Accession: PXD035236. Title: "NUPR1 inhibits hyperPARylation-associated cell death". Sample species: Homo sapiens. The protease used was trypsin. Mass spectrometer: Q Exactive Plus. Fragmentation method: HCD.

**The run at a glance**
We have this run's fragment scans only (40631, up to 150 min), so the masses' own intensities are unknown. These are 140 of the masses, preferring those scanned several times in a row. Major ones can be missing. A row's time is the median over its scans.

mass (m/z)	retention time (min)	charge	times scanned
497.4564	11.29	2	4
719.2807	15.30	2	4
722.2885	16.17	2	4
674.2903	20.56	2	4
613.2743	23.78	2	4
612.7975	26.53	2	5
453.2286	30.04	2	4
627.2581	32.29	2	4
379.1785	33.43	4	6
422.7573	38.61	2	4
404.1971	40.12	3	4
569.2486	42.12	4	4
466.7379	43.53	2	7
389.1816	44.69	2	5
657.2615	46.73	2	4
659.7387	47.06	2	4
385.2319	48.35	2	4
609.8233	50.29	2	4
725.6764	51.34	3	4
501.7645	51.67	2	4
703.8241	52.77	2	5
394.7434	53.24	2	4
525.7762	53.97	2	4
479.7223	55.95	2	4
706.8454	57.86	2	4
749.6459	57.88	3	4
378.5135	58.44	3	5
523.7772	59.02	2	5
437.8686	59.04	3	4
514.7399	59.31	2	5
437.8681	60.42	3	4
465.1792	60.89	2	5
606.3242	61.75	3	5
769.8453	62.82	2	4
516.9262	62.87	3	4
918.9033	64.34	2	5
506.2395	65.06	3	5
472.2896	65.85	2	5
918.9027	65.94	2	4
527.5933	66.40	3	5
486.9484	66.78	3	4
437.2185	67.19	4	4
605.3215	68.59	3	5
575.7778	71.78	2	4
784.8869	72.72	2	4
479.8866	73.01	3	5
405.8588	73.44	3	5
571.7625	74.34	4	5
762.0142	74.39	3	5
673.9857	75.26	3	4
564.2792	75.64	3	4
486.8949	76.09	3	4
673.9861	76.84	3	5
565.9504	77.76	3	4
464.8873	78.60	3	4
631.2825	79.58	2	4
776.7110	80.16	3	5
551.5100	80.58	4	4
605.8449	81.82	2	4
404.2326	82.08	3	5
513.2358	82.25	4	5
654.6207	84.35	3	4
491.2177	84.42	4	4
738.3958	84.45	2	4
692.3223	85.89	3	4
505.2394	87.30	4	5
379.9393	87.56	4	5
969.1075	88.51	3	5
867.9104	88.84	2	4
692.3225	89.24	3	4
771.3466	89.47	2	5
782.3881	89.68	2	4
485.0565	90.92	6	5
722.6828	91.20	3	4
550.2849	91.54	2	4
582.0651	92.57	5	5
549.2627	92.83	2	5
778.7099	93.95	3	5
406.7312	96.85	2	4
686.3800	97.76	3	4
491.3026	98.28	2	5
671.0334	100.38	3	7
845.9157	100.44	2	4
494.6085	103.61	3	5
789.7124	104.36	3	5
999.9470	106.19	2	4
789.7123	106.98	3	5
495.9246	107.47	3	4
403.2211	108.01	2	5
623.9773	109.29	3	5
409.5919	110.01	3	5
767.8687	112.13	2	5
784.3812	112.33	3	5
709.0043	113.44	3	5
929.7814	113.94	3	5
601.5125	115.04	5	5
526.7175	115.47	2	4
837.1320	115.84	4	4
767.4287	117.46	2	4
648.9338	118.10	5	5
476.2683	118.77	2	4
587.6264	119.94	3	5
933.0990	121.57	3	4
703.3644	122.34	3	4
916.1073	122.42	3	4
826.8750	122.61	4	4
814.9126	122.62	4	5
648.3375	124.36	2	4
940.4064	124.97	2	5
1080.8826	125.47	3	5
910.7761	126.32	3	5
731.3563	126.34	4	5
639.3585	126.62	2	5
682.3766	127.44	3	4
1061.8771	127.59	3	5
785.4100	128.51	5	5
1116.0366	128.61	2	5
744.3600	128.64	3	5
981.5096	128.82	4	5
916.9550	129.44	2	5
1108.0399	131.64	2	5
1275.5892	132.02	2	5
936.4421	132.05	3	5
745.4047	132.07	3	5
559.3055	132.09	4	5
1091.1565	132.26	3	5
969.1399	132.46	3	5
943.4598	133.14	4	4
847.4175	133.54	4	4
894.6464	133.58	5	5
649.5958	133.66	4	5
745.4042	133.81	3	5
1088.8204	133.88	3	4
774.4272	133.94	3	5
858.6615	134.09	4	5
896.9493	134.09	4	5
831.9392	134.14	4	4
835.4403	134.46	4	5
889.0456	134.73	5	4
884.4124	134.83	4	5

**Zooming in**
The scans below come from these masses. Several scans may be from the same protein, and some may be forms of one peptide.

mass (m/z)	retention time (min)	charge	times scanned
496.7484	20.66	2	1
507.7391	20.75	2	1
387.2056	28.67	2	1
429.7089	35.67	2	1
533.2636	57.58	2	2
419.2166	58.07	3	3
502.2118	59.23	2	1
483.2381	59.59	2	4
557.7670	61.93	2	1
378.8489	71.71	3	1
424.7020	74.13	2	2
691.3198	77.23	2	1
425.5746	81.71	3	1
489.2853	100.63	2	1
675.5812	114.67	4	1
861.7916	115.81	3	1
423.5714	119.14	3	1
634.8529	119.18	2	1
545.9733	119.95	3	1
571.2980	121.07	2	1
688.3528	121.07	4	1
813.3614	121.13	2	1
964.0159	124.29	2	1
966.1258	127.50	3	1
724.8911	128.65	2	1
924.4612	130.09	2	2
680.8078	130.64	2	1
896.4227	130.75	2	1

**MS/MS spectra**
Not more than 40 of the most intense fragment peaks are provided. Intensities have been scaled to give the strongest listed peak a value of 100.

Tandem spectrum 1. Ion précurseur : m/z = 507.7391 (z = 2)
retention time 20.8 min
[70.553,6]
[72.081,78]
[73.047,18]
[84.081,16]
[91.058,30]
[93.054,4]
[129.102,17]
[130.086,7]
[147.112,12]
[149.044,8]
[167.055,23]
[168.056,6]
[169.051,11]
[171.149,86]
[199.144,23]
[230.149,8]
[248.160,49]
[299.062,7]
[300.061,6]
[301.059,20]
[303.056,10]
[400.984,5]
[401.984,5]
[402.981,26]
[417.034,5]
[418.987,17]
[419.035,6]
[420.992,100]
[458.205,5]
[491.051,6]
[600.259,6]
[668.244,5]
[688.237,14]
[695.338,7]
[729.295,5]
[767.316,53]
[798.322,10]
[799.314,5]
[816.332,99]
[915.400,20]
Possible identities:
1) VVSETNDTK plus a sodium ion in place of a proton (+21.982 Da), site not determined | 90%
Assignments: 816.33 y7 | 171.15 a2 | 72.08 V immonium | 767.32 b7 | 248.16 y2 | 199.14 b2 | 915.40 y8 | 129.10 y1-H2O | 84.08 K-NH3 immonium | 147.11 y1 | 798.32 y7-H2O | 230.15 y2-H2O | 130.09 y1-NH3 | 600.26 y5 | 458.21 y8++ | 729.30 y6

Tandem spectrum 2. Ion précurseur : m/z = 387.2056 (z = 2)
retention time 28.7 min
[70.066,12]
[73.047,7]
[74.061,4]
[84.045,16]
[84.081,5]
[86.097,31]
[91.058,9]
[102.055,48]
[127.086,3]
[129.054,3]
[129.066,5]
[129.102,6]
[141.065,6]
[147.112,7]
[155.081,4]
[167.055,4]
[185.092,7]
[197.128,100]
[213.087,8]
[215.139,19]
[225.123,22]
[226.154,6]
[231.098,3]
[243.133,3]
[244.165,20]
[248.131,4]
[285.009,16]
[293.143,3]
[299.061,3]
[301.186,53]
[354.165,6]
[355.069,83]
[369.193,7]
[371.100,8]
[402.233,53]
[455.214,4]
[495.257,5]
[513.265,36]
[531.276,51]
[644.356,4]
Possible identities:
1) ELETGPK | 99%
Assignments: 301.19 y3 | 402.23 y4 | 531.28 y5 | 102.06 a1 | 513.27 y5-H2O | 86.10 L/I immonium | 225.12 b2-H2O | 244.17 y2 | 215.14 a2 | 84.05 E-H2O immonium | 70.07 P immonium | 213.09 int ET-H2O | 147.11 y1 | 354.17 b3-H2O | 129.10 y1-H2O | 226.15 y2-H2O | 84.08 K-NH3 immonium | 644.36 y6 | 455.21 b4-H2O | 155.08 int GP | 74.06 T immonium | 231.10 int ET | 127.09 int GP-CO | 243.13 b2

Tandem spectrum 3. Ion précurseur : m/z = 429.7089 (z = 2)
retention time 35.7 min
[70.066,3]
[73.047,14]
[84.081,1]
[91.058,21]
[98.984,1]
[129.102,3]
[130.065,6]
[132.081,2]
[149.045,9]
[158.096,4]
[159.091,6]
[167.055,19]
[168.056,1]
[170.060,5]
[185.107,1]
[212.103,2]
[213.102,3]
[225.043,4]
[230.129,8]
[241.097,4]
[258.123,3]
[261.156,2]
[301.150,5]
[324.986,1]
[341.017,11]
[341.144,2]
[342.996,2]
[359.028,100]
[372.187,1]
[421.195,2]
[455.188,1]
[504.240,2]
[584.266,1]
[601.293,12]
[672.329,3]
Possible identities:
1) WAPNENK | 99%
Assignments: 601.29 y5 | 230.13 a2 | 159.09 W immonium | 301.15 y5++ | 672.33 y6 | 129.10 y1-H2O | 258.12 b2 | 70.07 P immonium | 261.16 y2 | 504.24 y4 | 421.20 precursor-NH3++ | 84.08 K-NH3 immonium | 584.27 y5-NH3 | 372.19 y3-H2O

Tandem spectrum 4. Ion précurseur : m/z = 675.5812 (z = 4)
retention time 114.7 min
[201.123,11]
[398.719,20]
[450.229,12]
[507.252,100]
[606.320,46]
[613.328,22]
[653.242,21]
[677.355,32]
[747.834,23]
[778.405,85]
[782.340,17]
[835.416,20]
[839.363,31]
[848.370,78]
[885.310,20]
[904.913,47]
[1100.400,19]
Possible identities:
1) LDLSHC[Carbamidomethyl]SHLTDQSSNLLTAVGSSTR | 90%
Assignments: 507.25 y5 | 778.41 y8 | 848.37 b15++ | 904.91 b16++ | 606.32 y6 | 677.36 y7 | 839.36 b15-H2O++ | 747.83 b13++ | 782.34 b14-H2O++ | 450.23 y4 | 201.12 a2

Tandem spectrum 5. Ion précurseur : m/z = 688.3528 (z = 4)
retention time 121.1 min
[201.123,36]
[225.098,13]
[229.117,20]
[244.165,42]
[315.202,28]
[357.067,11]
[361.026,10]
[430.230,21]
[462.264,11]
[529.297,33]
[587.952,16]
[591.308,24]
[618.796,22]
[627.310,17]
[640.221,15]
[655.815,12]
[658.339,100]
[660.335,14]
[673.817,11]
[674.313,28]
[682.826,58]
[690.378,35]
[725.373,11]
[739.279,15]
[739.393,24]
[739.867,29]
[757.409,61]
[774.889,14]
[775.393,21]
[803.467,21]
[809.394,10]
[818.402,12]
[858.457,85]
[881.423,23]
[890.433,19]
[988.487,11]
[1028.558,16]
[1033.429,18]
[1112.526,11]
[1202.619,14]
Possible identities:
1) N[Deamidated]HEEEVKGLQAQIASSGLTVEVDAPK | 95%
Assignments: 658.34 y6 | 858.46 y8 | 757.41 y7 | 682.83 b12++ | 244.17 y2 | 201.12 int TV | 529.30 y5 | 315.20 y3 | 674.31 b12-NH3++ | 739.39 y7-H2O | 881.42 b17-H2O++ | 618.80 b11++ | 430.23 y4 | 775.39 b14++ isotope | 229.12 int EV | 890.43 b17++ | 1028.56 y10 | 640.22 b5 | 774.89 b14++ | 1202.62 y12 | 225.10 a2 | 818.40 b15++ | 673.82 b12-H2O++ | 988.49 b19-H2O++ | 809.39 b15-H2O++

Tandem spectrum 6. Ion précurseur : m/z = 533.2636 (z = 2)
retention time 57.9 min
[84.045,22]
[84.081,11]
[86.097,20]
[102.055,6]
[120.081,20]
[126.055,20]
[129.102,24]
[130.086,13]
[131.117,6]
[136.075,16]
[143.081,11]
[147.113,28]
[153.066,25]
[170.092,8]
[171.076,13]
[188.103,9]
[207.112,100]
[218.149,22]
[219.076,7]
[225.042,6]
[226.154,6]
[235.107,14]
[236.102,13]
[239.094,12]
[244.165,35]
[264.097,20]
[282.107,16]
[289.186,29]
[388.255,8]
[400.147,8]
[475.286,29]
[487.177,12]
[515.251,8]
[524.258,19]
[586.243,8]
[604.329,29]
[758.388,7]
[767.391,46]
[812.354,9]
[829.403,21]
Possible identities:
1) KEENFSSPK | 90%
Assignments: 244.17 y2 | 147.11 y1 | 129.10 y1-H2O | 84.05 E-H2O immonium | 120.08 F immonium | 524.26 precursor-H2O++ | 130.09 y1-NH3 | 84.08 K-NH3 immonium | 226.15 y2-H2O | 102.06 E immonium

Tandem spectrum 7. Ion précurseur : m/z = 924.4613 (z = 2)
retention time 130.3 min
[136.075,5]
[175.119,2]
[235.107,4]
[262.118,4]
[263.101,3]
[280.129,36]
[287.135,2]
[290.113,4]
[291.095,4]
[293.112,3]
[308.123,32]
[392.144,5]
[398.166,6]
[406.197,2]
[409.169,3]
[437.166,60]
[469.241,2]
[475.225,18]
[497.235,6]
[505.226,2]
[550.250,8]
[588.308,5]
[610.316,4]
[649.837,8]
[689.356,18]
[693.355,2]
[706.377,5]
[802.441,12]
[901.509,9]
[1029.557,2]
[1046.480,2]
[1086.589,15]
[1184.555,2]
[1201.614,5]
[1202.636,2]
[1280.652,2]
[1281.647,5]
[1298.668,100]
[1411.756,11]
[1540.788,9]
Possible identities: not identified

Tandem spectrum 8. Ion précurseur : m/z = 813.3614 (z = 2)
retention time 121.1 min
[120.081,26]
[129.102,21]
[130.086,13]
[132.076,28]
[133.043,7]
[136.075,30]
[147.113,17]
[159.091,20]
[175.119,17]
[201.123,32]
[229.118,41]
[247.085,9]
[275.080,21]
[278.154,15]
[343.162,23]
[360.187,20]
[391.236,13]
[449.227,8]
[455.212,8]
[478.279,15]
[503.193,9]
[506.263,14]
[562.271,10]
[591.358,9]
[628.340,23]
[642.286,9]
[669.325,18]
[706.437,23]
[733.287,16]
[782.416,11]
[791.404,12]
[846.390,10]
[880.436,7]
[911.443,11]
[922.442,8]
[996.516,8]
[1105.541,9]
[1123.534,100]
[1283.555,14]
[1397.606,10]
Possible identities:
1) VENC[Carbamidomethyl]PDELYDIMK | 99%
Assignments: 1123.53 y9 | 229.12 b2 | 201.12 a2 | 136.08 Y immonium | 343.16 b3 | 129.10 y1-H2O | 275.08 int NC[Carbamidomethyl] | 669.33 y5 | 147.11 y1 | 278.15 y2 | 1283.56 y10 | 506.26 y4 | 391.24 y3 | 130.09 y1-NH3 | 911.44 y7 | 782.42 y6 | 1397.61 y11 | 562.27 y9++ | 642.29 y10++ | 247.09 int NC[Carbamidomethyl]-CO | 503.19 b4 | 455.21 int PDEL | 133.04 C(cam) immonium

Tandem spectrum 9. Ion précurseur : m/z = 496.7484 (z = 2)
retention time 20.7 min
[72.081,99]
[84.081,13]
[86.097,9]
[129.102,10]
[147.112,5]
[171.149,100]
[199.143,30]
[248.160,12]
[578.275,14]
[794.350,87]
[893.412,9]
Compared with scan 1, this peptide measures about 21.98 Da lighter. Shared peaks include that scan's b2, y1 and y2. Shifted by that mass: scan 1's y5 to 578.28, y7 to 794.35, y8 to 893.41.
Possible identities:
1) VVSETNDTK | 99%
Assignments: 171.15 a2 | 72.08 V immonium | 794.35 y7 | 199.14 b2 | 578.28 y5 | 84.08 K-NH3 immonium | 248.16 y2 | 129.10 y1-H2O | 893.41 y8 | 147.11 y1

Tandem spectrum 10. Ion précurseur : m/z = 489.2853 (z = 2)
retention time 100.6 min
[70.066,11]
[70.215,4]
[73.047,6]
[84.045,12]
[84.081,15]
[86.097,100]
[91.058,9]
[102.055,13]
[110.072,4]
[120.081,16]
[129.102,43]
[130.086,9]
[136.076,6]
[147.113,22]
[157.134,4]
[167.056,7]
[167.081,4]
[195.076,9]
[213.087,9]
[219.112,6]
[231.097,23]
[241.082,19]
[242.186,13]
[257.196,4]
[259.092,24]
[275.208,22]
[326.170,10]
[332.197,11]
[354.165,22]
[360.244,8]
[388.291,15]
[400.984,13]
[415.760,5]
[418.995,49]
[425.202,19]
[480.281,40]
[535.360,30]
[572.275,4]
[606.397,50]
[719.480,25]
Possible identities:
1) EEILKAFK | 90%
Assignments: 86.10 L/I immonium | 606.40 y5 | 129.10 y1-H2O | 480.28 precursor-H2O++ | 719.48 y6 | 259.09 b2 | 231.10 a2 | 354.17 b3-H2O | 147.11 y1 | 241.08 b2-H2O | 120.08 F immonium | 84.08 K-NH3 immonium | 102.06 a1 | 242.19 int LK | 84.05 E-H2O immonium | 130.09 y1-NH3 | 360.24 y6++ | 219.11 int AF | 415.76 y7-H2O++

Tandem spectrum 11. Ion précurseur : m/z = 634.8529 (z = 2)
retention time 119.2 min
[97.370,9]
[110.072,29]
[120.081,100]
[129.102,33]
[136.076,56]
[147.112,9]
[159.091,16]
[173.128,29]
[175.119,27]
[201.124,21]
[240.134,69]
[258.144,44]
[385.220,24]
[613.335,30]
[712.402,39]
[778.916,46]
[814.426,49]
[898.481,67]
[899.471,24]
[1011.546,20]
Possible identities:
1) GSLLWVLDHTK | 99%
Assignments: 240.13 b3-H2O | 898.48 y7 | 258.14 b3 | 712.40 y6 | 129.10 y1-H2O | 613.34 y5 | 173.13 int SL-CO | 110.07 H immonium | 385.22 y3 | 201.12 int SL | 1011.55 y8 | 159.09 W immonium | 147.11 y1

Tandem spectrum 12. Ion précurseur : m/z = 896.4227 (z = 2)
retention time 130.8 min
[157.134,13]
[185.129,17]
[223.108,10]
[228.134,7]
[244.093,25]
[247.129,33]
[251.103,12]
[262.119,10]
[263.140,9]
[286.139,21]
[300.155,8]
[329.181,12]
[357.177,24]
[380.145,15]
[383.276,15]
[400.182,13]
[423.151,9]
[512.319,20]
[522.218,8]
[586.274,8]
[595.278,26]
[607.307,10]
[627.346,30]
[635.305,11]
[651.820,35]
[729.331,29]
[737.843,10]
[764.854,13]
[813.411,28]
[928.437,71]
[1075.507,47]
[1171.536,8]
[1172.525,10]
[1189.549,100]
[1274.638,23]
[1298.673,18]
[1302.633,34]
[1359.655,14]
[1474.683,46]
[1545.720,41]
Possible identities:
1) RLLEDGEDFNLGDALD | 99%
Assignments: 1189.55 b10 | 928.44 b8 | 1075.51 b9 | 1474.68 b13 | 1545.72 b14 | 651.82 b11++ | 1302.63 b11 | 247.13 y2 | 627.35 b5 | 729.33 b13-NH3++ | 813.41 b7 | 595.28 b10++ | 244.09 int GDA | 357.18 int LGDA | 1274.64 a11 | 286.14 int LGD | 512.32 b4 | 185.13 int AL | 383.28 b3 | 1359.66 b12 | 157.13 int AL-CO | 400.18 int NLGD | 764.85 b14-NH3++ | 737.84 b13++ | 262.12 int FN | 1172.53 b10-NH3 | 300.16 y3-H2O | 586.27 b10-H2O++ | 1171.54 b10-H2O | 228.13 int NL

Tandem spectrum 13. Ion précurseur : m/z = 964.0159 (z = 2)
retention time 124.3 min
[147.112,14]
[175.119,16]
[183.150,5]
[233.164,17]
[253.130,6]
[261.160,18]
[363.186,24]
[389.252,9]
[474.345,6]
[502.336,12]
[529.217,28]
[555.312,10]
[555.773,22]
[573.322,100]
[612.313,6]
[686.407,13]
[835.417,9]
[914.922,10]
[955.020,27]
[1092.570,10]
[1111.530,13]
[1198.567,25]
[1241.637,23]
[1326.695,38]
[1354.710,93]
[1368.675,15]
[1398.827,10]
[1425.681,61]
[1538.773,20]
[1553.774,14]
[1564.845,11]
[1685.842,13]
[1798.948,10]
Possible identities:
1) KLFIGGLSFETTEESLR | 70%
2) KLFIGGLSFETTDE[Methyl]SLR | 10%
3) KLFIGGLSFETTD[Methyl]ESLR | 10%
Assignments (top candidate): 1425.68 y13 | 955.02 precursor-H2O++ | 1198.57 y10 | 1538.77 y14 | 175.12 y1 | 1368.68 y12 | 1685.84 y15 | 1111.53 y9 | 502.34 b4 | 1798.95 y16 | 835.42 y7 | 389.25 b3 | 474.35 a4

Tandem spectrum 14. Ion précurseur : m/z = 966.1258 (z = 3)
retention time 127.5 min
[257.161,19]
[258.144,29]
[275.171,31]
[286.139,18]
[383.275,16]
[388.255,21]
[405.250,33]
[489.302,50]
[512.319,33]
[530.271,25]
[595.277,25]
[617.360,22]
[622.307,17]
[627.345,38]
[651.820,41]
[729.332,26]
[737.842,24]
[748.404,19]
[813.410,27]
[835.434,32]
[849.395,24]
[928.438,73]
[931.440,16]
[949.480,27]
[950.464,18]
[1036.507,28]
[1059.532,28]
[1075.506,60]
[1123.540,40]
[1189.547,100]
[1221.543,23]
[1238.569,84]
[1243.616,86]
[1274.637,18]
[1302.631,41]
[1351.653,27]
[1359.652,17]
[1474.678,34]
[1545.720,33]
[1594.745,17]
Against scan 12, this peptide measures about 1104.52 Da heavier. Shared peaks include scan 12's b10, b10++, b11, b11++, b12, b13, b13++ and b14. Moved by the same mass: that scan's y2 to 1351.65 (y12 here).
Possible identities:
1) RLLEDGEDFNLGDALDSSNSMQTIQK | 99%
Assignments: 1189.55 b10 | 1238.57 y11 | 928.44 b8 | 1075.51 b9 | 489.30 y4 | 1302.63 b11 | 651.82 b11++ | 1123.54 y10 | 627.35 b5 | 1474.68 b13 | 1545.72 b14 | 512.32 b4 | 835.43 y7 | 275.17 y2 | 258.14 y2-NH3 | 1036.51 y9 | 1351.65 y12 | 949.48 y8 | 813.41 b7 | 729.33 b13-NH3++ | 595.28 b10++ | 737.84 b13++ | 1221.54 y11-NH3 | 617.36 y5 | 388.26 y3 | 257.16 y2-H2O | 748.40 y6 | 286.14 int LGD | 1274.64 a11 | 1594.75 y15 | 1359.65 b12 | 383.28 b3

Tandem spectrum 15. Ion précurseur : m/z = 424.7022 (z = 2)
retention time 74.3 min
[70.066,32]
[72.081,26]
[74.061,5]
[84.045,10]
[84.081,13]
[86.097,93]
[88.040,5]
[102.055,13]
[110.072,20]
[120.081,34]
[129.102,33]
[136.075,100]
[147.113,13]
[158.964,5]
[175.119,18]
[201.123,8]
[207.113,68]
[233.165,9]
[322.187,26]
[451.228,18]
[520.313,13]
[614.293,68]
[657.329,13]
Possible identities: not identified

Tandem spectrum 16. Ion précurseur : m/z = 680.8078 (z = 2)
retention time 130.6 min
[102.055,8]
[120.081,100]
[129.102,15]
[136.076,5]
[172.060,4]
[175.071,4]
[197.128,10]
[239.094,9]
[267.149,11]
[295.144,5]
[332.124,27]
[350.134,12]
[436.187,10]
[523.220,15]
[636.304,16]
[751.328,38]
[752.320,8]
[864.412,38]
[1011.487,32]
Possible identities:
1) DSFFLDLSC[Carbamidomethyl]EK | 99%
Assignments: 120.08 F immonium | 751.33 y6 | 864.41 y7 | 1011.49 y8 | 332.12 b3-H2O | 636.30 y5 | 523.22 y4 | 129.10 y1-H2O | 350.13 b3 | 267.15 int FF-CO | 436.19 y3 | 102.06 E immonium | 295.14 int FF | 175.07 a2

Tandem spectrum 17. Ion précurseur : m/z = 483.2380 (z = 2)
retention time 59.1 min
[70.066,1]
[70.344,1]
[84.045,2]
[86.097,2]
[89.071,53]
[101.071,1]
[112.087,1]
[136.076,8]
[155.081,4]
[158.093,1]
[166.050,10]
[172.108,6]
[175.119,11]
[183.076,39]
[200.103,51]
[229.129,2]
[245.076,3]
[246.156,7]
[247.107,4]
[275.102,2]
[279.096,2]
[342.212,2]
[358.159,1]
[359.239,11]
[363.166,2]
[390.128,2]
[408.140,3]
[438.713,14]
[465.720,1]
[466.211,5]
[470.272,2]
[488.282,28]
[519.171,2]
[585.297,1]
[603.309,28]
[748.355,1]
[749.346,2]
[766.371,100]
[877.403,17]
Possible identities:
1) AQYDELAR | 99%
Assignments: 766.37 y6 | 200.10 b2 | 183.08 b2-NH3 | 603.31 y5 | 488.28 y4 | 877.40 y7-NH3 | 438.71 y7-H2O++ | 175.12 y1 | 359.24 y3 | 136.08 Y immonium | 246.16 y2 | 172.11 a2 | 408.14 int YDE | 245.08 int DE | 229.13 y2-NH3 | 470.27 y4-H2O | 749.35 y6-NH3 | 279.10 int YD | 84.05 E-H2O immonium | 342.21 y3-NH3 | 390.13 int YDE-H2O | 86.10 L/I immonium | 363.17 b3 | 158.09 y1-NH3 | 101.07 Q immonium | 358.16 int DEL | 585.30 y5-H2O | 112.09 R-NH3 immonium | 748.36 y6-H2O

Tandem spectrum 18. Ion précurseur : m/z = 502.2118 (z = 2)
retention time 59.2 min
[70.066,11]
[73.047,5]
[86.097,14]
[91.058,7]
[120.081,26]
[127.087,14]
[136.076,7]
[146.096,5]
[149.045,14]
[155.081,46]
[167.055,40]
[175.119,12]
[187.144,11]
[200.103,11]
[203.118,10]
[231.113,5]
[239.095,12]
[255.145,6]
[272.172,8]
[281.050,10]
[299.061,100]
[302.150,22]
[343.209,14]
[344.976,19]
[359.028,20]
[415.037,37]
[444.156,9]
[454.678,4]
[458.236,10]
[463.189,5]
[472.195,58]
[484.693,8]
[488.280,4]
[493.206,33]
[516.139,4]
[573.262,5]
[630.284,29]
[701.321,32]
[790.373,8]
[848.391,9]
Possible identities: unidentified

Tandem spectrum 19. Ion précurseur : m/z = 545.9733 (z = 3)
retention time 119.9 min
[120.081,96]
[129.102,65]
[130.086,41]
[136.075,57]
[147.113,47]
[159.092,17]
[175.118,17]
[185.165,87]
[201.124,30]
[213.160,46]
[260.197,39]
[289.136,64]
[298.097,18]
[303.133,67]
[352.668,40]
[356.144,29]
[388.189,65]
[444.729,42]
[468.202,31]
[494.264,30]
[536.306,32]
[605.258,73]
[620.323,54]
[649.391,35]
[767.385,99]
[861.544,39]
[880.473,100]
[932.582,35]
Possible identities:
1) C[Carbamidomethyl]HAVHVALVLFELK | 99%
Assignments: 120.08 F immonium | 185.17 int LV-CO | 605.26 b5 | 303.13 b5++ | 129.10 y1-H2O | 388.19 b7++ | 147.11 y1 | 213.16 int LV | 444.73 b8++ | 130.09 y1-NH3 | 352.67 b6++ | 260.20 y2 | 861.54 y7 | 649.39 y5 | 932.58 y8 | 536.31 y4 | 468.20 b4 | 494.26 b9++ | 298.10 b2

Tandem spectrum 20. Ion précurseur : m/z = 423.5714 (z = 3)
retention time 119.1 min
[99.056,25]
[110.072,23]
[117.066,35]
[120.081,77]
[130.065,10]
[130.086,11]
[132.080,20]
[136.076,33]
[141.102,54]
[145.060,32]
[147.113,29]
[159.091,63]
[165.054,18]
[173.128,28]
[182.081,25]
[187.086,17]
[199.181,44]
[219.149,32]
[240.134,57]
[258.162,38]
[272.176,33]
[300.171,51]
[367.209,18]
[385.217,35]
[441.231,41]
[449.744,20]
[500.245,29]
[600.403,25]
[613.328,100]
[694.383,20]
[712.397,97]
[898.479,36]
The same neutral mass as scan 11, in a different charge state and at about the same time. The peaks in common include scan 11's y1, y3, y5, y6 and y7.
Possible identities:
1) GSLLWVLDHTK | 99%
Assignments: 613.33 y5 | 712.40 y6 | 159.09 W immonium | 240.13 b3-H2O | 300.17 int LW | 441.23 y7-NH3++ | 898.48 y7 | 117.07 a2 | 385.22 y3 | 272.18 int LW-CO | 145.06 b2 | 147.11 y1 | 500.25 y4 | 110.07 H immonium | 694.38 y6-H2O | 449.74 y7++ | 367.21 y3-H2O | 130.09 y1-NH3

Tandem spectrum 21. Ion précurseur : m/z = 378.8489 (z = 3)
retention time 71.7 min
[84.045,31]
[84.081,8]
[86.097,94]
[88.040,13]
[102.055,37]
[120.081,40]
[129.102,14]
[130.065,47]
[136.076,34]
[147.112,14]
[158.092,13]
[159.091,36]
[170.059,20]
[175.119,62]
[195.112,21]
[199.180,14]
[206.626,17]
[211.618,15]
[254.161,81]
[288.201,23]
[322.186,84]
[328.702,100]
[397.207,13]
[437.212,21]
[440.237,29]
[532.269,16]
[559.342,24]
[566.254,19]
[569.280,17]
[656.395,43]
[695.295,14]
Possible identities:
1) RPWEEDFR | 99%
Assignments: 322.19 y2 | 254.16 b2 | 175.12 y1 | 120.08 F immonium | 102.06 E immonium | 159.09 W immonium | 84.05 E-H2O immonium | 440.24 b3 | 437.21 y3 | 566.25 y4 | 569.28 b4 | 211.62 b3-H2O++ | 695.30 y5 | 158.09 y1-NH3 | 88.04 D immonium

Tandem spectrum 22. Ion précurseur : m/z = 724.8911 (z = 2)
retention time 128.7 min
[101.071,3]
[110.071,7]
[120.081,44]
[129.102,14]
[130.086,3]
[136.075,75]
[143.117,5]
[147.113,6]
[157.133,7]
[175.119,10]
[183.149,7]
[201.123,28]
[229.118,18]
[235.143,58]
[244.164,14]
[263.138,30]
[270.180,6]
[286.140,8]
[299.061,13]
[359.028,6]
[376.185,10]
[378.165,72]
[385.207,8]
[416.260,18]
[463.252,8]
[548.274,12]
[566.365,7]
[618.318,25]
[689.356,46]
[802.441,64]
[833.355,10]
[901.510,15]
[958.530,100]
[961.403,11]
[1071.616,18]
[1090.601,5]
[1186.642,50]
Possible identities:
1) YVDIGVLASDLQR | 99%
Assignments: 958.53 y9 | 136.08 Y immonium | 378.17 b3 | 802.44 y7 | 235.14 a2 | 1186.64 y11 | 689.36 y6 | 263.14 b2 | 201.12 int DI-CO | 618.32 y5 | 229.12 int DI | 416.26 y3 | 1071.62 y10 | 901.51 y8 | 548.27 b5 | 175.12 y1 | 385.21 int VDIG | 286.14 int DIG | 270.18 int IGV | 101.07 Q immonium

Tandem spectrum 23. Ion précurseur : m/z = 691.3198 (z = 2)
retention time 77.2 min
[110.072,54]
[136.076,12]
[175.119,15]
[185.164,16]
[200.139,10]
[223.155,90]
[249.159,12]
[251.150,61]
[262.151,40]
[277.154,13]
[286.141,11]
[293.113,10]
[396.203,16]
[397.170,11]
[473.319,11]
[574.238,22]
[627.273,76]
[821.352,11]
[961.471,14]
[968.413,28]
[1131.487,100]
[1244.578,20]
Possible identities:
1) HIYFINC[Carbamidomethyl]GDSR | 99%
Assignments: 1131.49 y9 | 223.16 a2 | 251.15 b2 | 110.07 H immonium | 262.15 y2 | 968.41 y8 | 1244.58 y10 | 396.20 b3-H2O | 175.12 y1 | 277.15 int IY | 136.08 Y immonium | 249.16 int IY-CO | 821.35 y7

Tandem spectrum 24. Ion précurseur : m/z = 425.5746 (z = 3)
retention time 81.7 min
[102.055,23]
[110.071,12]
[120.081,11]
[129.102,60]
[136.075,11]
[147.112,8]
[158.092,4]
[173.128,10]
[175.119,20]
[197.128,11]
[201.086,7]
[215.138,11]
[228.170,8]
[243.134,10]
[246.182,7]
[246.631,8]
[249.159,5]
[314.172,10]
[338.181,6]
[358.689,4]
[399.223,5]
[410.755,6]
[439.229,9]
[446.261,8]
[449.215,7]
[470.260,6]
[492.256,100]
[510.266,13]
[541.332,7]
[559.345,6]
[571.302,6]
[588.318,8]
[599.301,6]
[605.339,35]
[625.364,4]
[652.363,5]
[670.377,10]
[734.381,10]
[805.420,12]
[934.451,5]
Possible identities: none found

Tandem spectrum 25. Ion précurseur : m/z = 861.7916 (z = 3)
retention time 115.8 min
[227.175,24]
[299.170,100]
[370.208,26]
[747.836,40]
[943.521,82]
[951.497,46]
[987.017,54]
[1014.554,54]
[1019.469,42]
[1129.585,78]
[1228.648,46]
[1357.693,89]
Possible identities:
1) GLQAQIASSGLTVEVDAPK[Carbamidomethyl]SQDLAK | 20%
2) GLQAQIASSGLTVEVDAPKSQD[Carbamidomethyl]LAK | 15%
The doubt is over which residue is modified.
Assignments (top candidate): 299.17 b3 | 1357.69 y12 | 943.52 y8 | 1129.59 y10 | 1014.55 y9 | 987.02 y19++ | 1228.65 y11 | 951.50 y18++ | 370.21 b4

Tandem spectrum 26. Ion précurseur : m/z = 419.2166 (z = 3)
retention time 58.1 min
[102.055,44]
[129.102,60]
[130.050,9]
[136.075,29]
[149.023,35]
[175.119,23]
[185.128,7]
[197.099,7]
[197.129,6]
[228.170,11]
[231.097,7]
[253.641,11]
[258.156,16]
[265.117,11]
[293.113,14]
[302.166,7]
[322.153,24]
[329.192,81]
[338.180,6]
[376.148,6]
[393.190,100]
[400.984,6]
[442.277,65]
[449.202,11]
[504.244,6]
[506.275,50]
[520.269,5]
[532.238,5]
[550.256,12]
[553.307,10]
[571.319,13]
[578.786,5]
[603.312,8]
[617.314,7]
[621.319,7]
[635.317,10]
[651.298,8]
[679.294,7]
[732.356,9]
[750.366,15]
Possible identities:
1) VKYETELAM[Oxidation]R | 99%
Assignments: 393.19 y3 | 329.19 y3-CH4SO | 442.28 y4-CH4SO | 506.28 y4 | 102.06 E immonium | 136.08 Y immonium | 322.15 y2 | 175.12 y1 | 258.16 y2-CH4SO | 750.37 b6 | 293.11 int YE | 571.32 y5-CH4SO | 265.12 int YE-CO | 228.17 b2 | 253.64 y4++ | 635.32 y5 | 732.36 b6-H2O | 603.31 b5-H2O | 621.32 b5 | 185.13 int LA | 197.10 y3++ | 231.10 int ET | 578.79 y9++

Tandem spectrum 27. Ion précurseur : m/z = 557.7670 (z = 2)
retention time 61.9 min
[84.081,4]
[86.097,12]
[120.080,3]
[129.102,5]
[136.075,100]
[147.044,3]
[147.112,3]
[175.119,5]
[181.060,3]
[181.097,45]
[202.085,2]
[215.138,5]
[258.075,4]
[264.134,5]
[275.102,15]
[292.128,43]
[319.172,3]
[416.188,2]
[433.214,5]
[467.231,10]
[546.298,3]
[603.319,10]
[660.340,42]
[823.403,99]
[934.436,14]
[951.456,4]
Possible identities:
1) YQYGGLNSGR | 99%
Assignments: 136.08 Y immonium | 823.40 y8 | 292.13 b2 | 660.34 y7 | 275.10 b2-NH3 | 934.44 y9-NH3 | 86.10 L/I immonium | 467.23 y9-H2O++ | 603.32 y6 | 433.21 y4 | 264.13 a2 | 175.12 y1 | 951.46 y9 | 546.30 y5 | 319.17 y3 | 416.19 y4-NH3

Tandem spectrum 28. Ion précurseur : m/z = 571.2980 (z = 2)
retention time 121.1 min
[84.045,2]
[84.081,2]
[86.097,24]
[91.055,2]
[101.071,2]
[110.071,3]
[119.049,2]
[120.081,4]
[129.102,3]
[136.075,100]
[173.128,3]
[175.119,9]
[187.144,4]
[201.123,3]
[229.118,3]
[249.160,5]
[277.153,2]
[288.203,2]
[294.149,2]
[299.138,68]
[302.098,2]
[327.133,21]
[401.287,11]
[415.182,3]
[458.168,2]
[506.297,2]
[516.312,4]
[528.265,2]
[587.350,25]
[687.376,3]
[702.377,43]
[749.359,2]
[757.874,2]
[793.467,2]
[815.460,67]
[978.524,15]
Possible identities:
1) YYIDADLLR | 99%
Assignments: 136.08 Y immonium | 299.14 a2 | 815.46 y7 | 702.38 y6 | 587.35 y5 | 86.10 L/I immonium | 327.13 b2 | 978.52 y8 | 401.29 y3 | 175.12 y1 | 249.16 int YI-CO | 516.31 y4 | 415.18 int IDAD | 201.12 int ID-CO | 229.12 int ID | 288.20 y2 | 302.10 int DAD | 277.15 int YI

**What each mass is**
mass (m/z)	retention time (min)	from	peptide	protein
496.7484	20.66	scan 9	VVSETNDTK	KRT18 (or a close relative)
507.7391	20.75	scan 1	VVSETNDTK, carrying a sodium ion in place of a proton (+21.982 Da) at an undetermined site	KRT18 (or a close relative)
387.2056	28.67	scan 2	ELETGPK	CTTN
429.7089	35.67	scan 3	WAPNENK	ARPC1B
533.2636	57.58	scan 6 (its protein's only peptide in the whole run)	KEENFSSPK	SMC6 (rests on one peptide)
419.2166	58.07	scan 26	VKYETELAM[Oxidation]R	KRT18 (or a close relative)
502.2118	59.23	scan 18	unknown	-
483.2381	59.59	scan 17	AQYDELAR	KRT18 (or a close relative)
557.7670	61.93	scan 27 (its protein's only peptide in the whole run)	YQYGGLNSGR	PPP1CB (rests on one peptide)
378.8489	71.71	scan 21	RPWEEDFR	RBM12B
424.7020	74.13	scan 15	unknown	-
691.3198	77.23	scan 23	HIYFINC[Carbamidomethyl]GDSR	PPM1B
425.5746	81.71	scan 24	unknown	-
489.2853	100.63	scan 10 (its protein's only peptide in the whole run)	EEILKAFK	CETN2 (or a close relative) (rests on one peptide)
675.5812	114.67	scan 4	LDLSHC[Carbamidomethyl]SHLTDQSSNLLTAVGSSTR	KDM2A
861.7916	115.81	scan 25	GLQAQIASSGLTVEVDAPK[Carbamidomethyl]SQDLAK (only a guess)	KRT18 (or a close relative), if the peptide is right
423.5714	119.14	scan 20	GSLLWVLDHTK	MSH3
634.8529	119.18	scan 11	GSLLWVLDHTK	MSH3
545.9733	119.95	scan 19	C[Carbamidomethyl]HAVHVALVLFELK	NUP93
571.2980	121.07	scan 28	YYIDADLLR	NUP54
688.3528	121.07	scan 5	N[Deamidated]HEEEVKGLQAQIASSGLTVEVDAPK	KRT18 (or a close relative)
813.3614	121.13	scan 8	VENC[Carbamidomethyl]PDELYDIMK	LYN
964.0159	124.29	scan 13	KLFIGGLSFETTEESLR (uncertain)	HNRNPA2B1, if the peptide is right
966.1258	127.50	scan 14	RLLEDGEDFNLGDALDSSNSMQTIQK	KRT18 (or a close relative)
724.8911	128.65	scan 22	YVDIGVLASDLQR	NVL
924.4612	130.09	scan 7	unknown	-
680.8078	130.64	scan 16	DSFFLDLSC[Carbamidomethyl]EK	NVL
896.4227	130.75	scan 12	RLLEDGEDFNLGDALD	KRT18 (or a close relative)

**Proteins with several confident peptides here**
- Scans 1, 5, 9, 12, 14, 17 and 26: 6 peptides of Keratin, type I cytoskeletal 18 (KRT18, P05783). These scans cover residues 166-175, 216-241, 254-261, 382-407 and 418-426 of its 430 residues. Scan 25 may belong here too.
- Scans 16 and 22: 2 peptides of Nuclear valosin-containing protein-like (NVL, O15381). These scans cover residues 29-41 and 184-194 of its 856 residues.